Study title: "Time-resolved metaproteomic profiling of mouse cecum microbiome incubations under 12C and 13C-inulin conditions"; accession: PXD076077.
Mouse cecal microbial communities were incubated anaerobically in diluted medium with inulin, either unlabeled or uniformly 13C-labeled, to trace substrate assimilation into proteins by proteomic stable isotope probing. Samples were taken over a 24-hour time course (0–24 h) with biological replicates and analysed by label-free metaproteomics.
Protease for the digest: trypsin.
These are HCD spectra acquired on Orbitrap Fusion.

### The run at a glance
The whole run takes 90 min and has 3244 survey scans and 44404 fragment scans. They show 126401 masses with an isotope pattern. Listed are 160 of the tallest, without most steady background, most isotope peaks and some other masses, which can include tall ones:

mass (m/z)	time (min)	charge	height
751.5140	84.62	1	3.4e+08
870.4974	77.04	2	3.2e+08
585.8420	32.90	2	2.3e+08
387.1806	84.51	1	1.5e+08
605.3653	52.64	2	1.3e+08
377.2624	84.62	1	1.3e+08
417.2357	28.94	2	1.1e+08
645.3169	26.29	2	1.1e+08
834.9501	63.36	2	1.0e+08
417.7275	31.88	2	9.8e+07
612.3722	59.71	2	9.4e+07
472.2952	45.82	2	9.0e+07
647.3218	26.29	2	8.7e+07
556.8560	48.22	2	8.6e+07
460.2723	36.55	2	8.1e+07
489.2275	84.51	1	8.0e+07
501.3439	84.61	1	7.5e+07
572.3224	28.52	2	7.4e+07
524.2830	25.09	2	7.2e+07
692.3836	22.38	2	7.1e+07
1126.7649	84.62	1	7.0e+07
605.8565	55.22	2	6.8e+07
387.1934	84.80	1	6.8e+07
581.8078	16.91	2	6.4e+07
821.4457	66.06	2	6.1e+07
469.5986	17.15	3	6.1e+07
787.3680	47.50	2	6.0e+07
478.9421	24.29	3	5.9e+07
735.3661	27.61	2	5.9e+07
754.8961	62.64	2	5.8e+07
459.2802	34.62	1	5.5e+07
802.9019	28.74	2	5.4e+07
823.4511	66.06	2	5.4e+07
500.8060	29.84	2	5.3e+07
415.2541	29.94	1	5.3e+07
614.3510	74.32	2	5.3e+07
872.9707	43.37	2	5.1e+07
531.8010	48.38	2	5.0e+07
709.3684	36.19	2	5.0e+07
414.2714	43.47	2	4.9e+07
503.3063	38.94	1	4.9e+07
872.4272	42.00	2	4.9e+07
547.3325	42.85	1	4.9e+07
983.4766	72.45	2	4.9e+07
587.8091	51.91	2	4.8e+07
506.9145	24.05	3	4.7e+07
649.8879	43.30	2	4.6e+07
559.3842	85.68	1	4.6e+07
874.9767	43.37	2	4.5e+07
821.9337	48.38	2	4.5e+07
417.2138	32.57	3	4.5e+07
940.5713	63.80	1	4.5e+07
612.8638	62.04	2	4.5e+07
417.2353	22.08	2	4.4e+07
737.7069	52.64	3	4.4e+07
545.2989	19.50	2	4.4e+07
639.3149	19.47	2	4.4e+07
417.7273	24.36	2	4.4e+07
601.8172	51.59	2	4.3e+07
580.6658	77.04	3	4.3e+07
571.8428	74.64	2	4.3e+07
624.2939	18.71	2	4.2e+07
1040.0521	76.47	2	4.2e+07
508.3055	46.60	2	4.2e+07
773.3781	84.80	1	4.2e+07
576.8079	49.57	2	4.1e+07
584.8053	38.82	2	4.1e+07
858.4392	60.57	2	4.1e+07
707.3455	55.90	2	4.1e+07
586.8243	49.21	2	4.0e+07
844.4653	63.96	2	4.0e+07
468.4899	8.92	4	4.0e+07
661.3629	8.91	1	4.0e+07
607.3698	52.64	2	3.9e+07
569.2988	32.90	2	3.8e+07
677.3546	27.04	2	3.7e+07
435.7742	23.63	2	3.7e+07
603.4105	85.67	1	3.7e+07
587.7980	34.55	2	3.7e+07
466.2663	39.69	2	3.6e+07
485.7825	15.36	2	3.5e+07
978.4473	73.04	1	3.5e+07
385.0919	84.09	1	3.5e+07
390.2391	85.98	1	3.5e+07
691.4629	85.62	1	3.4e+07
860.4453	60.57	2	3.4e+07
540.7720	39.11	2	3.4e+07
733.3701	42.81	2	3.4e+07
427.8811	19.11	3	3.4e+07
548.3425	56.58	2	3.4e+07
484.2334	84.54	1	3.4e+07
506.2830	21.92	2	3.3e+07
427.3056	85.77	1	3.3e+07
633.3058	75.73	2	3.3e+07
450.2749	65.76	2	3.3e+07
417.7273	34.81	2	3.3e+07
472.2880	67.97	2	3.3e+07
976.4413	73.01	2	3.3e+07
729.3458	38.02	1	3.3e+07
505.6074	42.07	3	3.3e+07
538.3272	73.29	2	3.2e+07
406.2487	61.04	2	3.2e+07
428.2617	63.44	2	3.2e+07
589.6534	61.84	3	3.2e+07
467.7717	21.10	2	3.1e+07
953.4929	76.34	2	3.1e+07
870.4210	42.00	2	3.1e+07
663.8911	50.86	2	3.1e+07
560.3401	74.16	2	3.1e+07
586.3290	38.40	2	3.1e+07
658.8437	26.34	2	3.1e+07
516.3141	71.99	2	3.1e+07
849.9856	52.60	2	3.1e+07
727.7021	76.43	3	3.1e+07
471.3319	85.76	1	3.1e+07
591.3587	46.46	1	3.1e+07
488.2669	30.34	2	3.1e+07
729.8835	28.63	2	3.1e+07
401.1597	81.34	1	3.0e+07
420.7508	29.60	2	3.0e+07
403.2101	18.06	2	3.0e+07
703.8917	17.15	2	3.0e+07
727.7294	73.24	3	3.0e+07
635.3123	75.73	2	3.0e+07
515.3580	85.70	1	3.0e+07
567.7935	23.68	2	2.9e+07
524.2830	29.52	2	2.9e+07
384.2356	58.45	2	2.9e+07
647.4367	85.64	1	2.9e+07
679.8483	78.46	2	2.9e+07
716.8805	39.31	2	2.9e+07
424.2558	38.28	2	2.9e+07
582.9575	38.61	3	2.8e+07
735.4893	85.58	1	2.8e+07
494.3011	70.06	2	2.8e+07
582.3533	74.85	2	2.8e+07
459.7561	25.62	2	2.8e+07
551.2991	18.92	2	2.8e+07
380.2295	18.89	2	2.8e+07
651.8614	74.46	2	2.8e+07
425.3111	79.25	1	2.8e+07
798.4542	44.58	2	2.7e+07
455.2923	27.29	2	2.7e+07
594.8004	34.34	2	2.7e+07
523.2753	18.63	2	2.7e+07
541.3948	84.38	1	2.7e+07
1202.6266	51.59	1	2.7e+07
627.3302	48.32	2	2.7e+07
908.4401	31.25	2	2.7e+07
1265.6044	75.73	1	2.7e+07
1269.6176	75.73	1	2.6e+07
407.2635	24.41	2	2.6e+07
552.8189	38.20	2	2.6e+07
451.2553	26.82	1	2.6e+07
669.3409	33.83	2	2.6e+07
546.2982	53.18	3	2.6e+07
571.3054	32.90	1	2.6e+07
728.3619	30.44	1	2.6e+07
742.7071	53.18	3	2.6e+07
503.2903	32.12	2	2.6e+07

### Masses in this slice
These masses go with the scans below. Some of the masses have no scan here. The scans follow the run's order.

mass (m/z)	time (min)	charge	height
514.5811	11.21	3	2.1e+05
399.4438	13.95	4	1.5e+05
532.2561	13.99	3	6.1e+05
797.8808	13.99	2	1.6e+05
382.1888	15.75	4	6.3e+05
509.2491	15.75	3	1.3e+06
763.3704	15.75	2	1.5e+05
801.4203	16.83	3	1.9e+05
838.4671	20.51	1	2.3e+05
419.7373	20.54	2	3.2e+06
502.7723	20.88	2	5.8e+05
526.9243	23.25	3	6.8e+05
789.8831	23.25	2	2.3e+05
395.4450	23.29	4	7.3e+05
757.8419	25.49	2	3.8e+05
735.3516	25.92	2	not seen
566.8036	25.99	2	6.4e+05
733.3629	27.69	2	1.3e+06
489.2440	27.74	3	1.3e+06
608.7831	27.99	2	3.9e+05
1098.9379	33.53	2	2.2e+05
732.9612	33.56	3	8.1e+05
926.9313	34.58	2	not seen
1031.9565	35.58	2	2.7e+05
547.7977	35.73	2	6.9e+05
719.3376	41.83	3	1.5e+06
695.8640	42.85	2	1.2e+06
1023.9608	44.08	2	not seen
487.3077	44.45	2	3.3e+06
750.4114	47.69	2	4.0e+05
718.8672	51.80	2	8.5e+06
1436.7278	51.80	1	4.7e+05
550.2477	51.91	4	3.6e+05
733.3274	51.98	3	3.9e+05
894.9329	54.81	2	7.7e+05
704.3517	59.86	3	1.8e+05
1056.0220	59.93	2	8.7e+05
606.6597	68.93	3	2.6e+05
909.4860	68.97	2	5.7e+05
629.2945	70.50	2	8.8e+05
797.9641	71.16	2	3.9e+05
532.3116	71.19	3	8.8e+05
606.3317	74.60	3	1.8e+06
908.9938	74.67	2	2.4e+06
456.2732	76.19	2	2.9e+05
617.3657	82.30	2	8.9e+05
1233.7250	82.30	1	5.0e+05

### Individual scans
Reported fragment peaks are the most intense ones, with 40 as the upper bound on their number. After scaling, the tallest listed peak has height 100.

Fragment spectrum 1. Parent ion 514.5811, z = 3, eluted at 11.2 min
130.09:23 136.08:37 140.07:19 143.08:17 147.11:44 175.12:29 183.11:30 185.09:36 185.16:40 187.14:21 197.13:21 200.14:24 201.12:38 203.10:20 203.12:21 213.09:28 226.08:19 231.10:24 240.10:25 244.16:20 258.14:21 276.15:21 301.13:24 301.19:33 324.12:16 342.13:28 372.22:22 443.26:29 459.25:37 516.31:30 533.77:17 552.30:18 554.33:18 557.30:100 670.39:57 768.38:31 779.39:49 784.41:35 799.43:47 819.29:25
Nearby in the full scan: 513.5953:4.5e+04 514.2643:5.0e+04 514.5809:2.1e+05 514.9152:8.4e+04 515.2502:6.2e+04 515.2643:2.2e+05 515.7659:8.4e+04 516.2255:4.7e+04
Sequence: EVTHAAM(ox)NNVHFR, possible, 60%; something else, possible, 40%
Annotation:
a2 201.12
y3 459.25
y1 175.12

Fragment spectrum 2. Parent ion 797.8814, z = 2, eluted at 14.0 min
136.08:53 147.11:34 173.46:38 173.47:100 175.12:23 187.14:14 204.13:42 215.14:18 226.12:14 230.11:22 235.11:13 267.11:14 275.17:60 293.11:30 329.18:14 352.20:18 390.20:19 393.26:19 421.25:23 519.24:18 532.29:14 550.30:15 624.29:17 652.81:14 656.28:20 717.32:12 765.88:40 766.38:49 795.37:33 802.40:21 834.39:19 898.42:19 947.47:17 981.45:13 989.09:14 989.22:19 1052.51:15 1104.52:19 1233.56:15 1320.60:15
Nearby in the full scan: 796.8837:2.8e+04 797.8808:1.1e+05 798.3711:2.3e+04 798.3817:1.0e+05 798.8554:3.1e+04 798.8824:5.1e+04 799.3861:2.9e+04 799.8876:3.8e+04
Sequence: IGIHEM(ox)HIEEDAGK, confident, 99%
Annotation:
y3 275.17
prec-CH4SO++ isotope 766.38
y2 204.13
prec-CH4SO++ 765.88
y1 147.11
b4 421.25
y11++ 656.28
b7 834.39
a4 393.26
y4 390.20
y8 898.42
y5 519.24
b8 947.47
y11-CH4SO++ 624.29
b11 1320.60
b5 550.30
b5-H2O 532.29
y9-CH4SO 981.45

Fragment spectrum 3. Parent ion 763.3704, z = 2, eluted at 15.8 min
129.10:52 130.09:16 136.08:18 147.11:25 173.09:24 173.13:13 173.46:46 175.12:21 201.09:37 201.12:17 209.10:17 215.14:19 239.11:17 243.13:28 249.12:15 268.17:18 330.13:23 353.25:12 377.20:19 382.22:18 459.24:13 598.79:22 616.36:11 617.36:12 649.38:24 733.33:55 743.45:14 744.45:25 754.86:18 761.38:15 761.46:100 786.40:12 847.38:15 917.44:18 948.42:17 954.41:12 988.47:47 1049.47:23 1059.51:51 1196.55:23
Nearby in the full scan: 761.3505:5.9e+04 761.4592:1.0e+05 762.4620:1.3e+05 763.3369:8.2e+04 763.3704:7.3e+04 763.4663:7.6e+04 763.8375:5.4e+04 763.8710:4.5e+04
Sequence: EVTHAAMNNVHFR, confident, 99%
Annotation:
y9 1059.51
y8 988.47
b10-H2O 1049.47
y10++ 598.79
y1 175.12
y7 917.44
a2 201.12
y3 459.24
y6 786.40

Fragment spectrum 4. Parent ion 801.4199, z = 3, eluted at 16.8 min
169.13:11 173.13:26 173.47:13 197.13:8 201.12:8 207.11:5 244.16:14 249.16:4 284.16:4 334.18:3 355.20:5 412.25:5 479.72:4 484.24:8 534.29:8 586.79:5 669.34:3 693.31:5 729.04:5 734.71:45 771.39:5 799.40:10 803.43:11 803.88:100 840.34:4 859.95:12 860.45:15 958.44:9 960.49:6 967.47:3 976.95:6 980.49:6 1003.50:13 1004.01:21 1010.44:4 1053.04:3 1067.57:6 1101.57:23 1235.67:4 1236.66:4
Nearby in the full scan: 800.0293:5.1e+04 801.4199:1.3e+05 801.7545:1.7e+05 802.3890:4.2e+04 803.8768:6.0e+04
Sequence: TVPVSAEPEKEPAPAKEETPAPK, probable, 90%
Annotation:
y21+++ 734.71
a2 173.13
y21++ 1101.57
y19++ isotope 1004.01
y16++ isotope 860.45
y2 244.16
y19++ 1003.50
y16++ 859.95
b2 201.12
y10++ 534.29
int(EPEK) 484.24
y10 1067.57
y4 412.25
y7 771.39
int(PEK) 355.20
y12 1235.67
int(PVS) 284.16
y20++ 1053.04

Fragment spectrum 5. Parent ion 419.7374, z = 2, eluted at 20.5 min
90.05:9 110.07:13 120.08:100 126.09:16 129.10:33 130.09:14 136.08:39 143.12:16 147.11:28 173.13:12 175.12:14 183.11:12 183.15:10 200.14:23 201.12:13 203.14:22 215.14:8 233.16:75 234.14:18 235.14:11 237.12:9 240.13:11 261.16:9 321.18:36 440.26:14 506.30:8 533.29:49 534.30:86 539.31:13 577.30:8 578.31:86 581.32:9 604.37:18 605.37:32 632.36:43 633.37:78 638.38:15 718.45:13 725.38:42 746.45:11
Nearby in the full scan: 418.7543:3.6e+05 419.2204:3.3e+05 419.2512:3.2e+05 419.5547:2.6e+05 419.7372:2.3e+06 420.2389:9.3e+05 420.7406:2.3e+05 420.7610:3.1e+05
Sequence: LFGSISSK, confident, 98%
Annotation:
Imm-F 120.08
y6 578.31
a2 233.16
y7 725.38
y3 321.18
y1-H2O 129.10
y1 147.11
y2 234.14
y1-NH3 130.09
b2 261.16

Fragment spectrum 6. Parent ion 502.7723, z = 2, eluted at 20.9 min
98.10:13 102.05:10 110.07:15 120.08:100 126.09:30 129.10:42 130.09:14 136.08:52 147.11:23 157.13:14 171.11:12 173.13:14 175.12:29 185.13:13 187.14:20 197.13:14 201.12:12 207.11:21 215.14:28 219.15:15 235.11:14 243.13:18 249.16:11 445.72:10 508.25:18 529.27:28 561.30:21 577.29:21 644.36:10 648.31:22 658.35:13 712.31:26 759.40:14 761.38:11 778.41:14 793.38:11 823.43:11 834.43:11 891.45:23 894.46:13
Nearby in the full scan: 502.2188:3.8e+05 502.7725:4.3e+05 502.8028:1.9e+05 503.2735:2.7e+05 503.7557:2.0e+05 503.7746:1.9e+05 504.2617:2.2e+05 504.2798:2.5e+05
Sequence: IETPDGLTR with an M+3 precursor, likely, 80%; something else, unlikely, 20%
Annotation:
y1 175.12
a2 215.14
y5 561.30
b2 243.13
y7 759.40
y6 658.35
Imm-E 102.05

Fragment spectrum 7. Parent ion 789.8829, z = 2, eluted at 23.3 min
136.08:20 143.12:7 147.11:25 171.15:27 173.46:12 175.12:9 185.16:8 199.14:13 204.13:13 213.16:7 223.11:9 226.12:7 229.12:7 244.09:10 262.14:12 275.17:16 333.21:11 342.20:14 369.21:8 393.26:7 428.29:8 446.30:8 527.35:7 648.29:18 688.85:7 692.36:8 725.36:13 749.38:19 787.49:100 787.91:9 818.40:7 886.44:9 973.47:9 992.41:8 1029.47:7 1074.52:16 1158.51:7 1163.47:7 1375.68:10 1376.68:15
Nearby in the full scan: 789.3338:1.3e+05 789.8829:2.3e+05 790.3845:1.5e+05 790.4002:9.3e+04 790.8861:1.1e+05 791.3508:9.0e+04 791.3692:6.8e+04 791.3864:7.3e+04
Against scan 2, the neutral mass is about 16.00 Da lighter. The peaks in common include that scan's y1, y2 and y3. Shifted by that mass: scan 2's b7 to 818.40.
Sequence: IGIHEMHIEEDAGK, confident, 99%
Annotation:
y1 147.11
y6 648.29
y3 275.17
y2 204.13
y10 1158.51
y9 1029.47
b7 818.40
a2 143.12

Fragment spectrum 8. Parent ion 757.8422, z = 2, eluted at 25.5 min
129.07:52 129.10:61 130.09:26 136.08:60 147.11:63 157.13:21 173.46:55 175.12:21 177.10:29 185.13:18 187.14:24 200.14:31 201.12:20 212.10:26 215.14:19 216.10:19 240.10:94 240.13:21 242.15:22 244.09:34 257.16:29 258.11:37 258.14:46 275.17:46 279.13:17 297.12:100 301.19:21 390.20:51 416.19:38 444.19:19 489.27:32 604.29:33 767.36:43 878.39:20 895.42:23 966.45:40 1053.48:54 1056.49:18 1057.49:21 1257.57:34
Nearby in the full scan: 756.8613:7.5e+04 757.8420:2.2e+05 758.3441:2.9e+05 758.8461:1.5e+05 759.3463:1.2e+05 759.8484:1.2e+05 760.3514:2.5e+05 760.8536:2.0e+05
Sequence: EQGFSAQYDVDQK, confident, 99%
Annotation:
b3-H2O 297.12
b2-H2O 240.10
y1 147.11
y1-H2O 129.10
Imm-Y 136.08
y9 1053.48
y3 390.20
y2 275.17
y2-NH3 258.14
y6 767.36
y8 966.45
b2 258.11
y11 1257.57
int(DQ) 244.09
y5 604.29
y4 489.27
y2-H2O 257.16
y1-NH3 130.09
y7 895.42
y7-NH3 878.39
b4-H2O 444.19
int(DQ-CO) 216.10

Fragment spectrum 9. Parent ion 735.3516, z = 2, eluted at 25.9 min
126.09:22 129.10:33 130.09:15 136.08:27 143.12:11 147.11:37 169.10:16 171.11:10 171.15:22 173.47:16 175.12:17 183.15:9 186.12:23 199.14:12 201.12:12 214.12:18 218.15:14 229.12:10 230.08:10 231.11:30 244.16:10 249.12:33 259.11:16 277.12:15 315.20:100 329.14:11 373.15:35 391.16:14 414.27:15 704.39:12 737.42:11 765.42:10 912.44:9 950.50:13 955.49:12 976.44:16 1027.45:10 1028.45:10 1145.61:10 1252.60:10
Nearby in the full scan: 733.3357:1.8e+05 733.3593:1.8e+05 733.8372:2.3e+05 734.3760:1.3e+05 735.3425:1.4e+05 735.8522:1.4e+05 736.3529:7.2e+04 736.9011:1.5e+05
Sequence: unknown

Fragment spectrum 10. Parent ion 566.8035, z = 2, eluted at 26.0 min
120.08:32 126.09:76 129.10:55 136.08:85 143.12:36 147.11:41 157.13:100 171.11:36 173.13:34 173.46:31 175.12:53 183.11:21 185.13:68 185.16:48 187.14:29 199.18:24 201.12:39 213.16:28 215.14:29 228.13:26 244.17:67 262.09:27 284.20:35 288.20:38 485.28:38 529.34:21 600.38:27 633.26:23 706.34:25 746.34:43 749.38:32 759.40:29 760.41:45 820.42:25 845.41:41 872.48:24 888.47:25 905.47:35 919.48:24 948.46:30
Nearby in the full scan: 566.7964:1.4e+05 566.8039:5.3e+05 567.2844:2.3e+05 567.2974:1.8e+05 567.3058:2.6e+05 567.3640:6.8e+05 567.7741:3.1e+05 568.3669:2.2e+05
Sequence: INGVDYQVPK, likely, 75%; something else, unlikely, 25%
Annotation:
Imm-Y 136.08
y2 244.17
y1-H2O 129.10
y1 147.11
y8 905.47
y6 749.38
b2 228.13

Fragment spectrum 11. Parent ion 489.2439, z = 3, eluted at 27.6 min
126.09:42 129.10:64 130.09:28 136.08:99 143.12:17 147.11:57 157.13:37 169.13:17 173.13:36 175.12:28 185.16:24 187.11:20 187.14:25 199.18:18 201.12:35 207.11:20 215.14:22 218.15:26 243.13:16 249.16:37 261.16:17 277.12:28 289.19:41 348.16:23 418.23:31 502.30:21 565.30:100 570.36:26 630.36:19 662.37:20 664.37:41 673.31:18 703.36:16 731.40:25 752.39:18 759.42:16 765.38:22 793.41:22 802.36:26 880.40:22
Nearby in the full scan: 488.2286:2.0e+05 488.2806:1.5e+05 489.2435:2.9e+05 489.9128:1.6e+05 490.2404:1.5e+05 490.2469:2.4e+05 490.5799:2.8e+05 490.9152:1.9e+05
Sequence: KNDVSEEVFEAAK, confident, 99%
Annotation:
y5 565.30
y1-H2O 129.10
y1 147.11
y6 664.37
y3 289.19
y2-NH3 201.12
y4 418.23
y1-NH3 130.09
y2 218.15
b7 802.36
int(FEA) 348.16
y7 793.41
b6 673.31

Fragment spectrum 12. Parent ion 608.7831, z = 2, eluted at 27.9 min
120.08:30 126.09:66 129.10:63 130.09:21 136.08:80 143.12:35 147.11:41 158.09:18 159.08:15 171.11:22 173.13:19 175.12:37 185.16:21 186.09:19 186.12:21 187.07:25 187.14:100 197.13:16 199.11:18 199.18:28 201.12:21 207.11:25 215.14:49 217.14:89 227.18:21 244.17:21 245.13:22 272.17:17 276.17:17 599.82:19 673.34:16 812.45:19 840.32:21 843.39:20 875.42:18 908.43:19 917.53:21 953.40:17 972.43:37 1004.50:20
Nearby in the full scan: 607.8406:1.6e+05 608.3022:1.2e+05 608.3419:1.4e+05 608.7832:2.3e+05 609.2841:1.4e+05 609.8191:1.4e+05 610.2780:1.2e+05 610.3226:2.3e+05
Sequence: MLEDGYM(ox)TIK, probable, 90%
Annotation:
a2 217.14
Imm-Y 136.08
y1-H2O 129.10
y1 147.11
y8 972.43
b2 245.13
y1-NH3 130.09
y7 843.39
y8-CH4SO 908.43

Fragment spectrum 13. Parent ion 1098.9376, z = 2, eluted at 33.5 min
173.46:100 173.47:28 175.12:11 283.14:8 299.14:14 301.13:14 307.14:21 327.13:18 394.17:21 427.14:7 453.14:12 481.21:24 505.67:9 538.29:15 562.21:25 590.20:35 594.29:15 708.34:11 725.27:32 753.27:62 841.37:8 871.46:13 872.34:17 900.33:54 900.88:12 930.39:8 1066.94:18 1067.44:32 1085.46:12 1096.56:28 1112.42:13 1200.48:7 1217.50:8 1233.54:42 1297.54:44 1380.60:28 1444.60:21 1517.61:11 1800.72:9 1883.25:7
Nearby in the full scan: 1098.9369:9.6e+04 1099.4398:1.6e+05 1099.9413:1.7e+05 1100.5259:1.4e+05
Sequence: YC(cam)EHYFPDM(ox)TENLSSC(cam)K, confident, 99%
Annotation:
b5 753.27
b6 900.33
y11 1297.54
y11-CH4SO 1233.54
b4 590.20
a5 725.27
y9-H2O 1067.44
y12-CH4SO 1380.60
a4 562.21
y4 481.21
y3 394.17
y12 1444.60
y2 307.14
prec-CH4SO++ 1066.94
a6 872.34
y5 594.29
int(HY) 301.13
b8 1112.42
b3 453.14
y9 1085.46
y6 708.34
int(C(cam)EH) 427.14
y10 1200.48

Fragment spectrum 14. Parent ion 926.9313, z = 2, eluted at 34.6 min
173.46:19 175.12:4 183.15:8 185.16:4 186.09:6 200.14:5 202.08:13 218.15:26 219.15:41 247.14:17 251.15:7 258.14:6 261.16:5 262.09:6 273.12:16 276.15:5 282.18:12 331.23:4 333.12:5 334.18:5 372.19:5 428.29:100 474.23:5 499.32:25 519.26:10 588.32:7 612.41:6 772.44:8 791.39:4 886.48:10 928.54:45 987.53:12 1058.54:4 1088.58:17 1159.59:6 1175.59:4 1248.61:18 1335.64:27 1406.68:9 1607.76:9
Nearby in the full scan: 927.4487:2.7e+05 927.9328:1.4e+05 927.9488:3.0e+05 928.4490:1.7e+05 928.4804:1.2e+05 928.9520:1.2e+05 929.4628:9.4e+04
Sequence: TC(cam)AYTNHTIMAEALEK, probable, 90%
Annotation:
y9-H2O 987.53
y8-H2O 886.48
b2 262.09
y2-H2O 258.14
b3 333.12
y2 276.15
y7 791.39

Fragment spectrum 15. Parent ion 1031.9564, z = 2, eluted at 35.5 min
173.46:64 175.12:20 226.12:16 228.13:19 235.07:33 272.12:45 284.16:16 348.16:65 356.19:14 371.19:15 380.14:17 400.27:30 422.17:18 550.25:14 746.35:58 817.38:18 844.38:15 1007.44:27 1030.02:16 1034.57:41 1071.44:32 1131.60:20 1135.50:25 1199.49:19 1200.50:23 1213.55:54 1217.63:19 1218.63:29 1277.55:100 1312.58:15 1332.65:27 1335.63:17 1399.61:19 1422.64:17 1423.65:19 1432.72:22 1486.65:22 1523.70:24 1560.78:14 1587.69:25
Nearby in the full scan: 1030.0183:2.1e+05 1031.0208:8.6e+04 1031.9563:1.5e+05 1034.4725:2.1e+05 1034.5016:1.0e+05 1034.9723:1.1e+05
Sequence: M(ox)SIQTSSIQYENDDLM(ox)R, confident, 99%
Annotation:
b3 348.16
b2 235.07
y8 1071.44
y8-CH4SO 1007.44
y13 1587.69
y9-CH4SO 1135.50
y13-CH4SO 1523.70
y9 isotope 1200.50
y12 1486.65
y1 175.12
y12-CH4SO isotope 1423.65
y11 1399.61
y9 1199.49
y12-CH4SO 1422.64
b3-CH4SO 284.16
y10 1312.58
y7-CH4SO 844.38

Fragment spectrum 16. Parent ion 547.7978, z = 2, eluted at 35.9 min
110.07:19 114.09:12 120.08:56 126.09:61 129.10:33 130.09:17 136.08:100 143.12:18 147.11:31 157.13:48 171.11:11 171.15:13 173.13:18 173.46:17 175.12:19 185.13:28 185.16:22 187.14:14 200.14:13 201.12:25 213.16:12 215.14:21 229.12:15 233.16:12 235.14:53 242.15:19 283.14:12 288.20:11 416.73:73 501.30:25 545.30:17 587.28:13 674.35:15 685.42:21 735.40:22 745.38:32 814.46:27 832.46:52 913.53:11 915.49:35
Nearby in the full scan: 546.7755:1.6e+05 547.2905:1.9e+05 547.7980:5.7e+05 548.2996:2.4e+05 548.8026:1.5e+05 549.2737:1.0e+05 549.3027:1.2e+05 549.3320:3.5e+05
Sequence: LIGEMSFLGK, possible, 45%; VAHLEEQLR, unlikely, 20%; something else, unlikely, 35%
Annotation (first sequence):
Imm-F 120.08
y1-H2O 129.10
y1 147.11
y1-NH3 130.09

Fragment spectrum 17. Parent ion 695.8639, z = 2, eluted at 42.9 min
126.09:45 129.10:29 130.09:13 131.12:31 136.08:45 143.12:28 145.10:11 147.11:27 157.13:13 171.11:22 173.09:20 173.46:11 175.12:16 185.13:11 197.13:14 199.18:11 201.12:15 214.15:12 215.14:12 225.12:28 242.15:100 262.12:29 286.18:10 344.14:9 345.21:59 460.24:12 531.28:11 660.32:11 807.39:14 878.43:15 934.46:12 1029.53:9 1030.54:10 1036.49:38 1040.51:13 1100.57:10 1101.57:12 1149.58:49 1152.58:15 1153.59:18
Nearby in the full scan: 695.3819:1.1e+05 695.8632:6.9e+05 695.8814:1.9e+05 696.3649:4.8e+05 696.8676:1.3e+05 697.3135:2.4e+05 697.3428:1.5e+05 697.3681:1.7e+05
Sequence: IQLGTAFEADPTK, confident, 99%
Annotation:
b2 242.15
y3 345.21
y11 1149.58
y10 1036.49
y1-H2O 129.10
b2-NH3 225.12
int(LG-CO) 143.12
y1 147.11
int(LG) 171.11
int(TA) 173.09
y8 878.43
y7 807.39
y1-NH3 130.09
a2 214.15
y4 460.24
y5 531.28
y6 660.32
int(TA-CO) 145.10

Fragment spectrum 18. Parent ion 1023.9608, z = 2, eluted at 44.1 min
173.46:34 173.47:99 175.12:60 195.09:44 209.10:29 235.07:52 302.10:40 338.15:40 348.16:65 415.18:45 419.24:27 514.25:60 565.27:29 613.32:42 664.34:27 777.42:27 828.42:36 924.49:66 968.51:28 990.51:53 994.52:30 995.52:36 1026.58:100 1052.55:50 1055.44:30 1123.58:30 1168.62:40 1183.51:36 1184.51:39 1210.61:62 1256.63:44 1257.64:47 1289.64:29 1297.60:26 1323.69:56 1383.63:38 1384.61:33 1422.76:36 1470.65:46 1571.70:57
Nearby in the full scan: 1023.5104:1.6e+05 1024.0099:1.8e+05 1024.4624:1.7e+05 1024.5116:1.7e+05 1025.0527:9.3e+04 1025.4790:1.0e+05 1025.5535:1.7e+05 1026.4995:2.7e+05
Compared with scan 15, the neutral mass is about 15.99 Da lighter. Shared peaks include that scan's b2, b3 and y1. Moved by the same mass: that scan's y8 to 1055.44, y9 to 1183.51, y11 to 1383.63, y12 to 1470.65, y13 to 1571.70.
Sequence: M(ox)SIQTSSIQYENDDLMR, confident, 99%
Annotation:
b3 348.16
y1 175.12
y13 1571.70
b2 235.07
y12 1470.65
y9 isotope 1184.51
y11 1383.63
y9 1183.51
y8 1055.44
y3 419.24

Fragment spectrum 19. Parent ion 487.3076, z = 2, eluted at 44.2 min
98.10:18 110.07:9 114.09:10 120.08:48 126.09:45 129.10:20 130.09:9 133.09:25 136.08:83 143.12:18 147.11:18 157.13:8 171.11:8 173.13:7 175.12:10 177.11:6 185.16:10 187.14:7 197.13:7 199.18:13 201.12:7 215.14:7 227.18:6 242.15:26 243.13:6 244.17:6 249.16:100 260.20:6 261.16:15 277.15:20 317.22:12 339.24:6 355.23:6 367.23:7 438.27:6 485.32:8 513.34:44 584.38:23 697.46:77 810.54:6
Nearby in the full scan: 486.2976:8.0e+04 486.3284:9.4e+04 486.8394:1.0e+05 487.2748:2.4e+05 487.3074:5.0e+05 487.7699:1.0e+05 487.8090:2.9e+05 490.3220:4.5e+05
Sequence: YIIAPVGLK, possible, 50%; YILAPVGIK, possible, 50%
Annotation (first sequence):
a2 249.16
Imm-Y 136.08
y7 697.46
y5 513.34
y6 584.38
y1-H2O 129.10
b2 277.15
int(GL-CO) 143.12
y1 147.11
int(II-CO) 199.18
y3 317.22
y1-NH3 130.09
int(GL) 171.11
int(PVGL) 367.23
int(PV) 197.13
y2 260.20
y8 810.54
int(II) 227.18

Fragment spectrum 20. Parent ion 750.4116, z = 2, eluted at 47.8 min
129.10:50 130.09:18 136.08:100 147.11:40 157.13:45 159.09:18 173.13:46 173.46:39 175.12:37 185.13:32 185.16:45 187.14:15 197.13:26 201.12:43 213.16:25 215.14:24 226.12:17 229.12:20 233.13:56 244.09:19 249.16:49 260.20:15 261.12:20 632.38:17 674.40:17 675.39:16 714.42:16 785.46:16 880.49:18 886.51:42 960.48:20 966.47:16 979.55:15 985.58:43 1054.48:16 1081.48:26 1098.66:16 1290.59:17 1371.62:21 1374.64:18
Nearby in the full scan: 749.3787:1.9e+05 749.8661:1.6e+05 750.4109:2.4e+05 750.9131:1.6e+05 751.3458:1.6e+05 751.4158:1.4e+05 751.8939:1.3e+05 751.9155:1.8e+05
Sequence: not identified

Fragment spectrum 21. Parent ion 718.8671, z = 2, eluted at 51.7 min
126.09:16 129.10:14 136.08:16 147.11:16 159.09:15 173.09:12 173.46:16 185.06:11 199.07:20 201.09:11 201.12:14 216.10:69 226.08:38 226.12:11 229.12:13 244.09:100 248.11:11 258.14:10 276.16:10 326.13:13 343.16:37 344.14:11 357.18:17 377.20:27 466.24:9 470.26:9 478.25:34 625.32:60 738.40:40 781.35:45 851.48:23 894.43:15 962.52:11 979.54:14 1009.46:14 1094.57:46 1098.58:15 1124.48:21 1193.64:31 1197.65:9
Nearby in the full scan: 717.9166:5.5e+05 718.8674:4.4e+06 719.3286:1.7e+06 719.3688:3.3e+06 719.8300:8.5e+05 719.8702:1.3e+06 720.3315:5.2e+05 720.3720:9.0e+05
Sequence: NEVDQLIFTTEK, confident, 99%
Annotation:
b2 244.09
a2 216.10
y5 625.32
y9 1094.57
y6 738.40
b2-H2O 226.08
b3 343.16
y4 478.25
y10 1193.64
y3 377.20
y7 851.48
int(DQL) 357.18
y1 147.11
int(EV-CO) 201.12
y1-H2O 129.10
y8 979.54
b3-NH3 326.13
int(EV) 229.12
int(EVD) 344.14
y8-NH3 962.52
y2-H2O 258.14
y2 276.16
int(DQLI) 470.26

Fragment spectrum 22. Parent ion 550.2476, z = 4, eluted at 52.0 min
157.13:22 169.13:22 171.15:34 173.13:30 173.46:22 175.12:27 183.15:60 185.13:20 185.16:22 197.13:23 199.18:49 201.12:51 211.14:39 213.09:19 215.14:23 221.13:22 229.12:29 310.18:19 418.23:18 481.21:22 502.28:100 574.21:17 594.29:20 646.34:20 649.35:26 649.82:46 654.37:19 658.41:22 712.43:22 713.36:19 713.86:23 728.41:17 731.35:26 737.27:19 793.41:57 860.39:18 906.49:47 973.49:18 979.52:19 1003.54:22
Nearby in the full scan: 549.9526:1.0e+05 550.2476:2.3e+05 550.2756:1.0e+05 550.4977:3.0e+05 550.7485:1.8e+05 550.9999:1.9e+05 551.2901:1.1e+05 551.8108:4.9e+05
Sequence: FC(cam)EHYYPDLIEHLSSC(cam)K, confident, 99%
Annotation:
y11++ 649.82
y6 731.35
y4 481.21
y5 594.29
b5 737.27
y7 860.39
b4 574.21

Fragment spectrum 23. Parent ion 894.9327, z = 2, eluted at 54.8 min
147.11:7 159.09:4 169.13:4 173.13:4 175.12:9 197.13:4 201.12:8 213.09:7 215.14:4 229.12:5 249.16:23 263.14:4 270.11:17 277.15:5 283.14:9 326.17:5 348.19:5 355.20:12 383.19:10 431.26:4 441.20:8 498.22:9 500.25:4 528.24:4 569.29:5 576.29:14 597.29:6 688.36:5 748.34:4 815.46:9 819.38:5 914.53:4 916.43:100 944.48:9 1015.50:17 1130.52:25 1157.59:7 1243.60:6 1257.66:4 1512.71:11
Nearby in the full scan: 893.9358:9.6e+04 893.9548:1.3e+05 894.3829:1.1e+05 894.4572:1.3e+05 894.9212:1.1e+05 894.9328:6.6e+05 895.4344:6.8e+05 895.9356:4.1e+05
Sequence: YIGPDIDVPAGDMGVGGR, confident, 99%
Annotation:
y10 916.43
y12 1130.52
a2 249.16
y11 1015.50
int(GPD) 270.11
y6 576.29
y16 1512.71
int(IGPD) 383.19
y1 175.12
int(DI-CO) 201.12
int(PDID) 441.20
int(PD) 213.09
y13 1243.60
int(DI) 229.12
b2 277.15
int(PDI) 326.17
y9 819.38
int(VP) 197.13
y8 748.34
int(VP-CO) 169.13
b5-H2O 528.24

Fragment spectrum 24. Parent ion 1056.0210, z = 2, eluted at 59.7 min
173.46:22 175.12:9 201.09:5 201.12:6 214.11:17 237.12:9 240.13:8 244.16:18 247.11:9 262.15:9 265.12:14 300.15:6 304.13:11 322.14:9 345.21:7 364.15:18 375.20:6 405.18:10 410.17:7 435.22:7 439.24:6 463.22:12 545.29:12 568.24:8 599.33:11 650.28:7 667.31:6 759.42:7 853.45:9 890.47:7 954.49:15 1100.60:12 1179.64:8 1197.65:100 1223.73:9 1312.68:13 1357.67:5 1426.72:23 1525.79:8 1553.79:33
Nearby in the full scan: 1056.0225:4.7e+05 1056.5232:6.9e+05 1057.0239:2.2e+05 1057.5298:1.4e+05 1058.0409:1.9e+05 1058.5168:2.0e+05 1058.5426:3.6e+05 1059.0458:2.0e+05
Sequence: YTYGTVNDPPLMTIAETPK, confident, 99%
Annotation:
y11 1197.65
y13 1426.72
y2 244.16
b2 265.12
y12 1312.68
y10 1100.60
y5 545.29
y11++ 599.33
int(TYG-H2O) 304.13
a2 237.12
int(TYG) 322.14
b2-H2O 247.11
y11-H2O 1179.64
b5-H2O 568.24
y14 1525.79
b3-H2O 410.17
y7 759.42
y8 890.47
y3 345.21
b6-H2O 667.31
int(PPLM) 439.24
int(TV) 201.12
int(AE) 201.09

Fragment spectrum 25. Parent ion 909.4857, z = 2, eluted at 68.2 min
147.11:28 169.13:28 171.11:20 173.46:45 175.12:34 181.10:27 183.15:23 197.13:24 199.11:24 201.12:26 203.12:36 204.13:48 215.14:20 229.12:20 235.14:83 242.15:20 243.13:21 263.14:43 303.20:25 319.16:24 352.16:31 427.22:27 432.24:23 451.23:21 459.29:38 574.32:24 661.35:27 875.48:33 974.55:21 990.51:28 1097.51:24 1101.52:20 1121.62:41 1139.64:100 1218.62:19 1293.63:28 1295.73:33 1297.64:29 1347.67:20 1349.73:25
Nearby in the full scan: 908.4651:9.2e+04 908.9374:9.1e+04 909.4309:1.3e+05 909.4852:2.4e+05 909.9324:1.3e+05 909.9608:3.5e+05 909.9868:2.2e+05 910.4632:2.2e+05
Sequence: GNPTVEVFVTLSN(deam)GVVGK, confident, 99%
Annotation:
y2 204.13
y11 1121.62
y5 459.29
y9 875.48
b4-H2O 352.16
y1 147.11
int(PTVE) 427.22
y7 661.35
y13 1349.73
y3 303.20
y6 574.32
y10 974.55
b5-H2O 451.23

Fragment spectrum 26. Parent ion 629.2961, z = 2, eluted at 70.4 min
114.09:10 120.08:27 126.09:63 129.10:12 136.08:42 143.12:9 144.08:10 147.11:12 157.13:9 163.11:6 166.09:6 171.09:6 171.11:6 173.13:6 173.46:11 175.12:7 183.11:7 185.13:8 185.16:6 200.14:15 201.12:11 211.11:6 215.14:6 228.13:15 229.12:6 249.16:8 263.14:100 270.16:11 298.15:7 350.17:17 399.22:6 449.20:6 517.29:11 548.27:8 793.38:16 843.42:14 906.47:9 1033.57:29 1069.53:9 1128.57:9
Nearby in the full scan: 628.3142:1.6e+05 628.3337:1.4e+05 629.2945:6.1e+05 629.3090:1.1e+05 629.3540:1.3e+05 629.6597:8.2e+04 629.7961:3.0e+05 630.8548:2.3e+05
Sequence: LGLDYVSC(cam)SPF, possible, 50%; IGLDYVSC(cam)SPF, possible, 50%
Annotation (first sequence):
y2 263.14
Imm-Y 136.08
Imm-F 120.08
y3 350.17
a2 143.12
b4 399.22
b2 171.11
y1 166.09
int(GLDY) 449.20

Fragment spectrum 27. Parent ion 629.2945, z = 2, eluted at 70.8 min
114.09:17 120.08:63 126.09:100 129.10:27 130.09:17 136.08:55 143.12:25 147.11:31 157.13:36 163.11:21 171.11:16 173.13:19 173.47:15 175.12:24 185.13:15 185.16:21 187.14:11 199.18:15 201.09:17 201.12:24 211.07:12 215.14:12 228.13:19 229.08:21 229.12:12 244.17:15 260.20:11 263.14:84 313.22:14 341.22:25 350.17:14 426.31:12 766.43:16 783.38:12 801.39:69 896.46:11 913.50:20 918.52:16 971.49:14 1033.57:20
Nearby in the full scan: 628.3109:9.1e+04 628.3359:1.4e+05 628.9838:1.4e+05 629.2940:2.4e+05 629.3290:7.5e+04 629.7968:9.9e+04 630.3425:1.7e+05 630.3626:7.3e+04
Sequence: LGLDYVSC(cam)SPF, unlikely, 25%; IGLDYVSC(cam)SPF, unlikely, 25%; something else, possible, 50%
Annotation (first sequence):
y2 263.14
Imm-F 120.08
Imm-Y 136.08
a2 143.12
b2 171.11
y3 350.17

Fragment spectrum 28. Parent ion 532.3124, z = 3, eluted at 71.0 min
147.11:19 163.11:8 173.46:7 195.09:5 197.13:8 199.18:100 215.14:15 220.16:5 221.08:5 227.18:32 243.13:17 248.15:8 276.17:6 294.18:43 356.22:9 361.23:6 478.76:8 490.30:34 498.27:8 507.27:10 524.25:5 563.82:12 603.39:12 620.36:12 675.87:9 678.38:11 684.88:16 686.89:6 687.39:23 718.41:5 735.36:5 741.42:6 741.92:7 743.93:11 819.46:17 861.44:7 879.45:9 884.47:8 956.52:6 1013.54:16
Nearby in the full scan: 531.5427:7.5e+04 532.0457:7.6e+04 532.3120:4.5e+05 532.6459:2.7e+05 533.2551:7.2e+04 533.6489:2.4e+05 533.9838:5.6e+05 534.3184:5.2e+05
Sequence: LLELLGHTDIPVFK, confident, 99%
Annotation:
a2 199.18
y2 294.18
y4 490.30
b2 227.18
y1 147.11
int(LE) 243.13
y7 819.46
y9 1013.54
y12++ 684.88
int(LE-CO) 215.14
y10++ 563.82
y11++ 620.36
y5 603.39
y9++ 507.27
b3 356.22
y12-H2O++ 675.87
y8++ 478.76
y3++ 197.13
y9-H2O++ 498.27
y13++ isotope 741.92
y13++ 741.42
y2-H2O 276.17
y8 956.52
int(GH) 195.09
y6 718.41

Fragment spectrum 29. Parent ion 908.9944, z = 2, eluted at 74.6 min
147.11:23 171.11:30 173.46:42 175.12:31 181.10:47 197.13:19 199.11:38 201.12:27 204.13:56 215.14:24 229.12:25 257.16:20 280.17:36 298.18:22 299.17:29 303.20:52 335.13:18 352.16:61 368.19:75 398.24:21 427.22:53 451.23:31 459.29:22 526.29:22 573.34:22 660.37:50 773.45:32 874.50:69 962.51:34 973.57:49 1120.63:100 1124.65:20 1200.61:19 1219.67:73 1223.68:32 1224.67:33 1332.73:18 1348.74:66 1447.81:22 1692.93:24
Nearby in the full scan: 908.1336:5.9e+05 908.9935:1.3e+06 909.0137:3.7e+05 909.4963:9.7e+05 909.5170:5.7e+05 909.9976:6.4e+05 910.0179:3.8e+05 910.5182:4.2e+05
Relative to scan 25, this peptide measures about 0.98 Da lighter. The peaks in common include that scan's y1, y2, y3 and y5. Shifted by that mass: that scan's y6 to 573.34, y7 to 660.37, y9 to 874.50, y10 to 973.57, y11 to 1120.63.
Sequence: GNPTVEVFVTLSNGVVGK, confident, 99%
Annotation:
y11 1120.63
y9 874.50
y13 1348.74
b4-H2O 352.16
y2 204.13
int(PTVE) 427.22
y3 303.20
y7 660.37
y10 973.57
int(PT-H2O) 181.10
int(PT) 199.11
int(PTV-H2O) 280.17
y8 773.45
b5-H2O 451.23
int(PT-CO) 171.11
int(TV) 201.12
int(VE) 229.12
int(TL) 215.14
y1 147.11
y5 459.29
y14 1447.81
y6 573.34
int(PTVEV) 526.29
int(PTV) 298.18
int(TL-H2O) 197.13

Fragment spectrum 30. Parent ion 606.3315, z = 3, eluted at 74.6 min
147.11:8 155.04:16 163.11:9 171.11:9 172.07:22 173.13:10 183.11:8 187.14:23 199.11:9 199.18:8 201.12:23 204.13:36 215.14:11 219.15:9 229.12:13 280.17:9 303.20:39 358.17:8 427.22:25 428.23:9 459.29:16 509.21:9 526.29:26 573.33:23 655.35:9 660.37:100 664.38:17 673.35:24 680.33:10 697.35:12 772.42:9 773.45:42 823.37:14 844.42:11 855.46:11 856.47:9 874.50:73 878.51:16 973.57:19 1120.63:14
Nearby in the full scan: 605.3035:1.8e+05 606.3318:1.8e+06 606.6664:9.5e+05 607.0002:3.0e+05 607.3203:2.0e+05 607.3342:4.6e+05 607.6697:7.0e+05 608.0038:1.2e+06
The same neutral mass as scan 29, at another charge and at about the same time. Shared peaks include that scan's y3, y5, y6, y7, y8, y9, y10 and y11.
Sequence: GNPTVEVFVTLSNGVVGK, confident, 99%
Annotation:
y7 660.37
y9 874.50
y8 773.45
y3 303.20
y2 204.13
int(PTVEV) 526.29
int(PTVE) 427.22
int(PTVEVF) 673.35
y6 573.33
int(TL-CO) 187.14
int(TV) 201.12
b2 172.07
y10 973.57
y5 459.29
b2-NH3 155.04
y11 1120.63
int(VE) 229.12
b7 697.35
int(TL) 215.14
b8 844.42
b7-NH3 680.33
int(TV-CO) 173.13
int(PT-CO) 171.11
int(PT) 199.11
y1 147.11
int(TV-H2O) 183.11
int(SNGV) 358.17

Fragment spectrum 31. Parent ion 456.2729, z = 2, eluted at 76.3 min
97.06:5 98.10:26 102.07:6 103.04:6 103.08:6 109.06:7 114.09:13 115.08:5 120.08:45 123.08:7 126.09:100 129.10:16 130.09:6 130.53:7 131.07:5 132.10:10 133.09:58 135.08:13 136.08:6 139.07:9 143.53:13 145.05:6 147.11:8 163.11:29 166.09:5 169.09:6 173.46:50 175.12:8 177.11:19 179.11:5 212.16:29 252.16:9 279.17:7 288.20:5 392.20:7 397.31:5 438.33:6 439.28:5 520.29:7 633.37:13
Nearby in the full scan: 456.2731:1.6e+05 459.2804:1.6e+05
Sequence: KPFFIFL, possible, 45%; something else, possible, 55%
Annotation:
Imm-F 120.08
b5 633.37
y1-H2O 114.09
y1 132.10
y2 279.17
b4 520.29

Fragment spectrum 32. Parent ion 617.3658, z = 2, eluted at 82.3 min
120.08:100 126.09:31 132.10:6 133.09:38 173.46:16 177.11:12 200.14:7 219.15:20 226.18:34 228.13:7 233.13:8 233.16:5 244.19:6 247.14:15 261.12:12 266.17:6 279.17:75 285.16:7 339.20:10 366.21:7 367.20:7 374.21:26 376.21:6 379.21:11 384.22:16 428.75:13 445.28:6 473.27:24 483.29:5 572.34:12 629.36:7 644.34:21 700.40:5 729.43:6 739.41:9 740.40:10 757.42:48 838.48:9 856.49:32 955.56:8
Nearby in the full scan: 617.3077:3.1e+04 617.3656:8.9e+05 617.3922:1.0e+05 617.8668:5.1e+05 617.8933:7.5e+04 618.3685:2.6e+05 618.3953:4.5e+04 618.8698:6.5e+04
Sequence: QVGVPYIVVFL, confident, 99%
Annotation:
Imm-F 120.08
y2 279.17
b7 757.42
b8 856.49
int(PYI) 374.21
int(VPYI) 473.27
b6 644.34
int(VF-CO) 219.15
b4 384.22
int(VF) 247.14
int(PY) 261.12
int(PYIVV) 572.34
b7-H2O 739.41
b8-H2O 838.48
b9 955.56
int(PY-CO) 233.13
b2 228.13
a2 200.14
b3 285.16
b4-H2O 366.21
b4-NH3 367.20
a7 729.43
y1 132.10

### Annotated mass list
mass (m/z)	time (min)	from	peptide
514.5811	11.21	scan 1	EVTHAAM(ox)NNVHFR (uncertain)
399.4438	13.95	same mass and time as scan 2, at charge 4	IGIHEM(ox)HIEEDAGK
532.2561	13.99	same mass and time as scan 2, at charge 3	IGIHEM(ox)HIEEDAGK
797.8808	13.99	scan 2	IGIHEM(ox)HIEEDAGK
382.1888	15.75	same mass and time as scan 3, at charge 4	EVTHAAMNNVHFR
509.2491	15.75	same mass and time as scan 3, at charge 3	EVTHAAMNNVHFR
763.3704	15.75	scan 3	EVTHAAMNNVHFR
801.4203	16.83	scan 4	TVPVSAEPEKEPAPAKEETPAPK
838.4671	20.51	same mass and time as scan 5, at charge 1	LFGSISSK
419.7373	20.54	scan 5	LFGSISSK
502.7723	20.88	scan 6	IETPDGLTR with an M+3 precursor (uncertain)
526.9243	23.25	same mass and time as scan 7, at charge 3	IGIHEMHIEEDAGK
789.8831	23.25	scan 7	IGIHEMHIEEDAGK
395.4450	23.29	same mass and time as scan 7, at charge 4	IGIHEMHIEEDAGK
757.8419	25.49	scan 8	EQGFSAQYDVDQK
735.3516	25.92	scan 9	unassigned
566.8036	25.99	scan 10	INGVDYQVPK (uncertain)
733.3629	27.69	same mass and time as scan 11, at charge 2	KNDVSEEVFEAAK
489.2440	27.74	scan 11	KNDVSEEVFEAAK
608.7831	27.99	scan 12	MLEDGYM(ox)TIK
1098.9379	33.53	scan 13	YC(cam)EHYFPDM(ox)TENLSSC(cam)K
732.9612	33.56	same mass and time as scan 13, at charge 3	YC(cam)EHYFPDM(ox)TENLSSC(cam)K
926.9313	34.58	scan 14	TC(cam)AYTNHTIMAEALEK
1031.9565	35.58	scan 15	M(ox)SIQTSSIQYENDDLM(ox)R
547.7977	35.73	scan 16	LIGEMSFLGK (only a guess)
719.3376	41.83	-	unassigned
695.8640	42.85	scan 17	IQLGTAFEADPTK
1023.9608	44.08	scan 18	M(ox)SIQTSSIQYENDDLMR
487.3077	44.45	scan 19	YIIAPVGLK (I or L uncertain)
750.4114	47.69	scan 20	unassigned
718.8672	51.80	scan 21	NEVDQLIFTTEK
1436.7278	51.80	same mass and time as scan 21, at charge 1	NEVDQLIFTTEK
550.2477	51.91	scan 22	FC(cam)EHYYPDLIEHLSSC(cam)K
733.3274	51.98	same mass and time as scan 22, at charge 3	FC(cam)EHYYPDLIEHLSSC(cam)K
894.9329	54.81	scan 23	YIGPDIDVPAGDMGVGGR
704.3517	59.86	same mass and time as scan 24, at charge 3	YTYGTVNDPPLMTIAETPK
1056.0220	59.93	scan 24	YTYGTVNDPPLMTIAETPK
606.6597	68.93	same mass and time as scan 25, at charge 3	GNPTVEVFVTLSN(deam)GVVGK
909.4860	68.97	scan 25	GNPTVEVFVTLSN(deam)GVVGK
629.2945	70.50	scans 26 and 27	LGLDYVSC(cam)SPF (I or L uncertain)
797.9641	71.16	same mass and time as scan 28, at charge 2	LLELLGHTDIPVFK
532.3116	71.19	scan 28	LLELLGHTDIPVFK
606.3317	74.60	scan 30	GNPTVEVFVTLSNGVVGK
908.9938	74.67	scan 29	GNPTVEVFVTLSNGVVGK
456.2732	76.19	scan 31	KPFFIFL (only a guess)
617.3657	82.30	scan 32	QVGVPYIVVFL
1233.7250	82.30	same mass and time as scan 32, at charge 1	QVGVPYIVVFL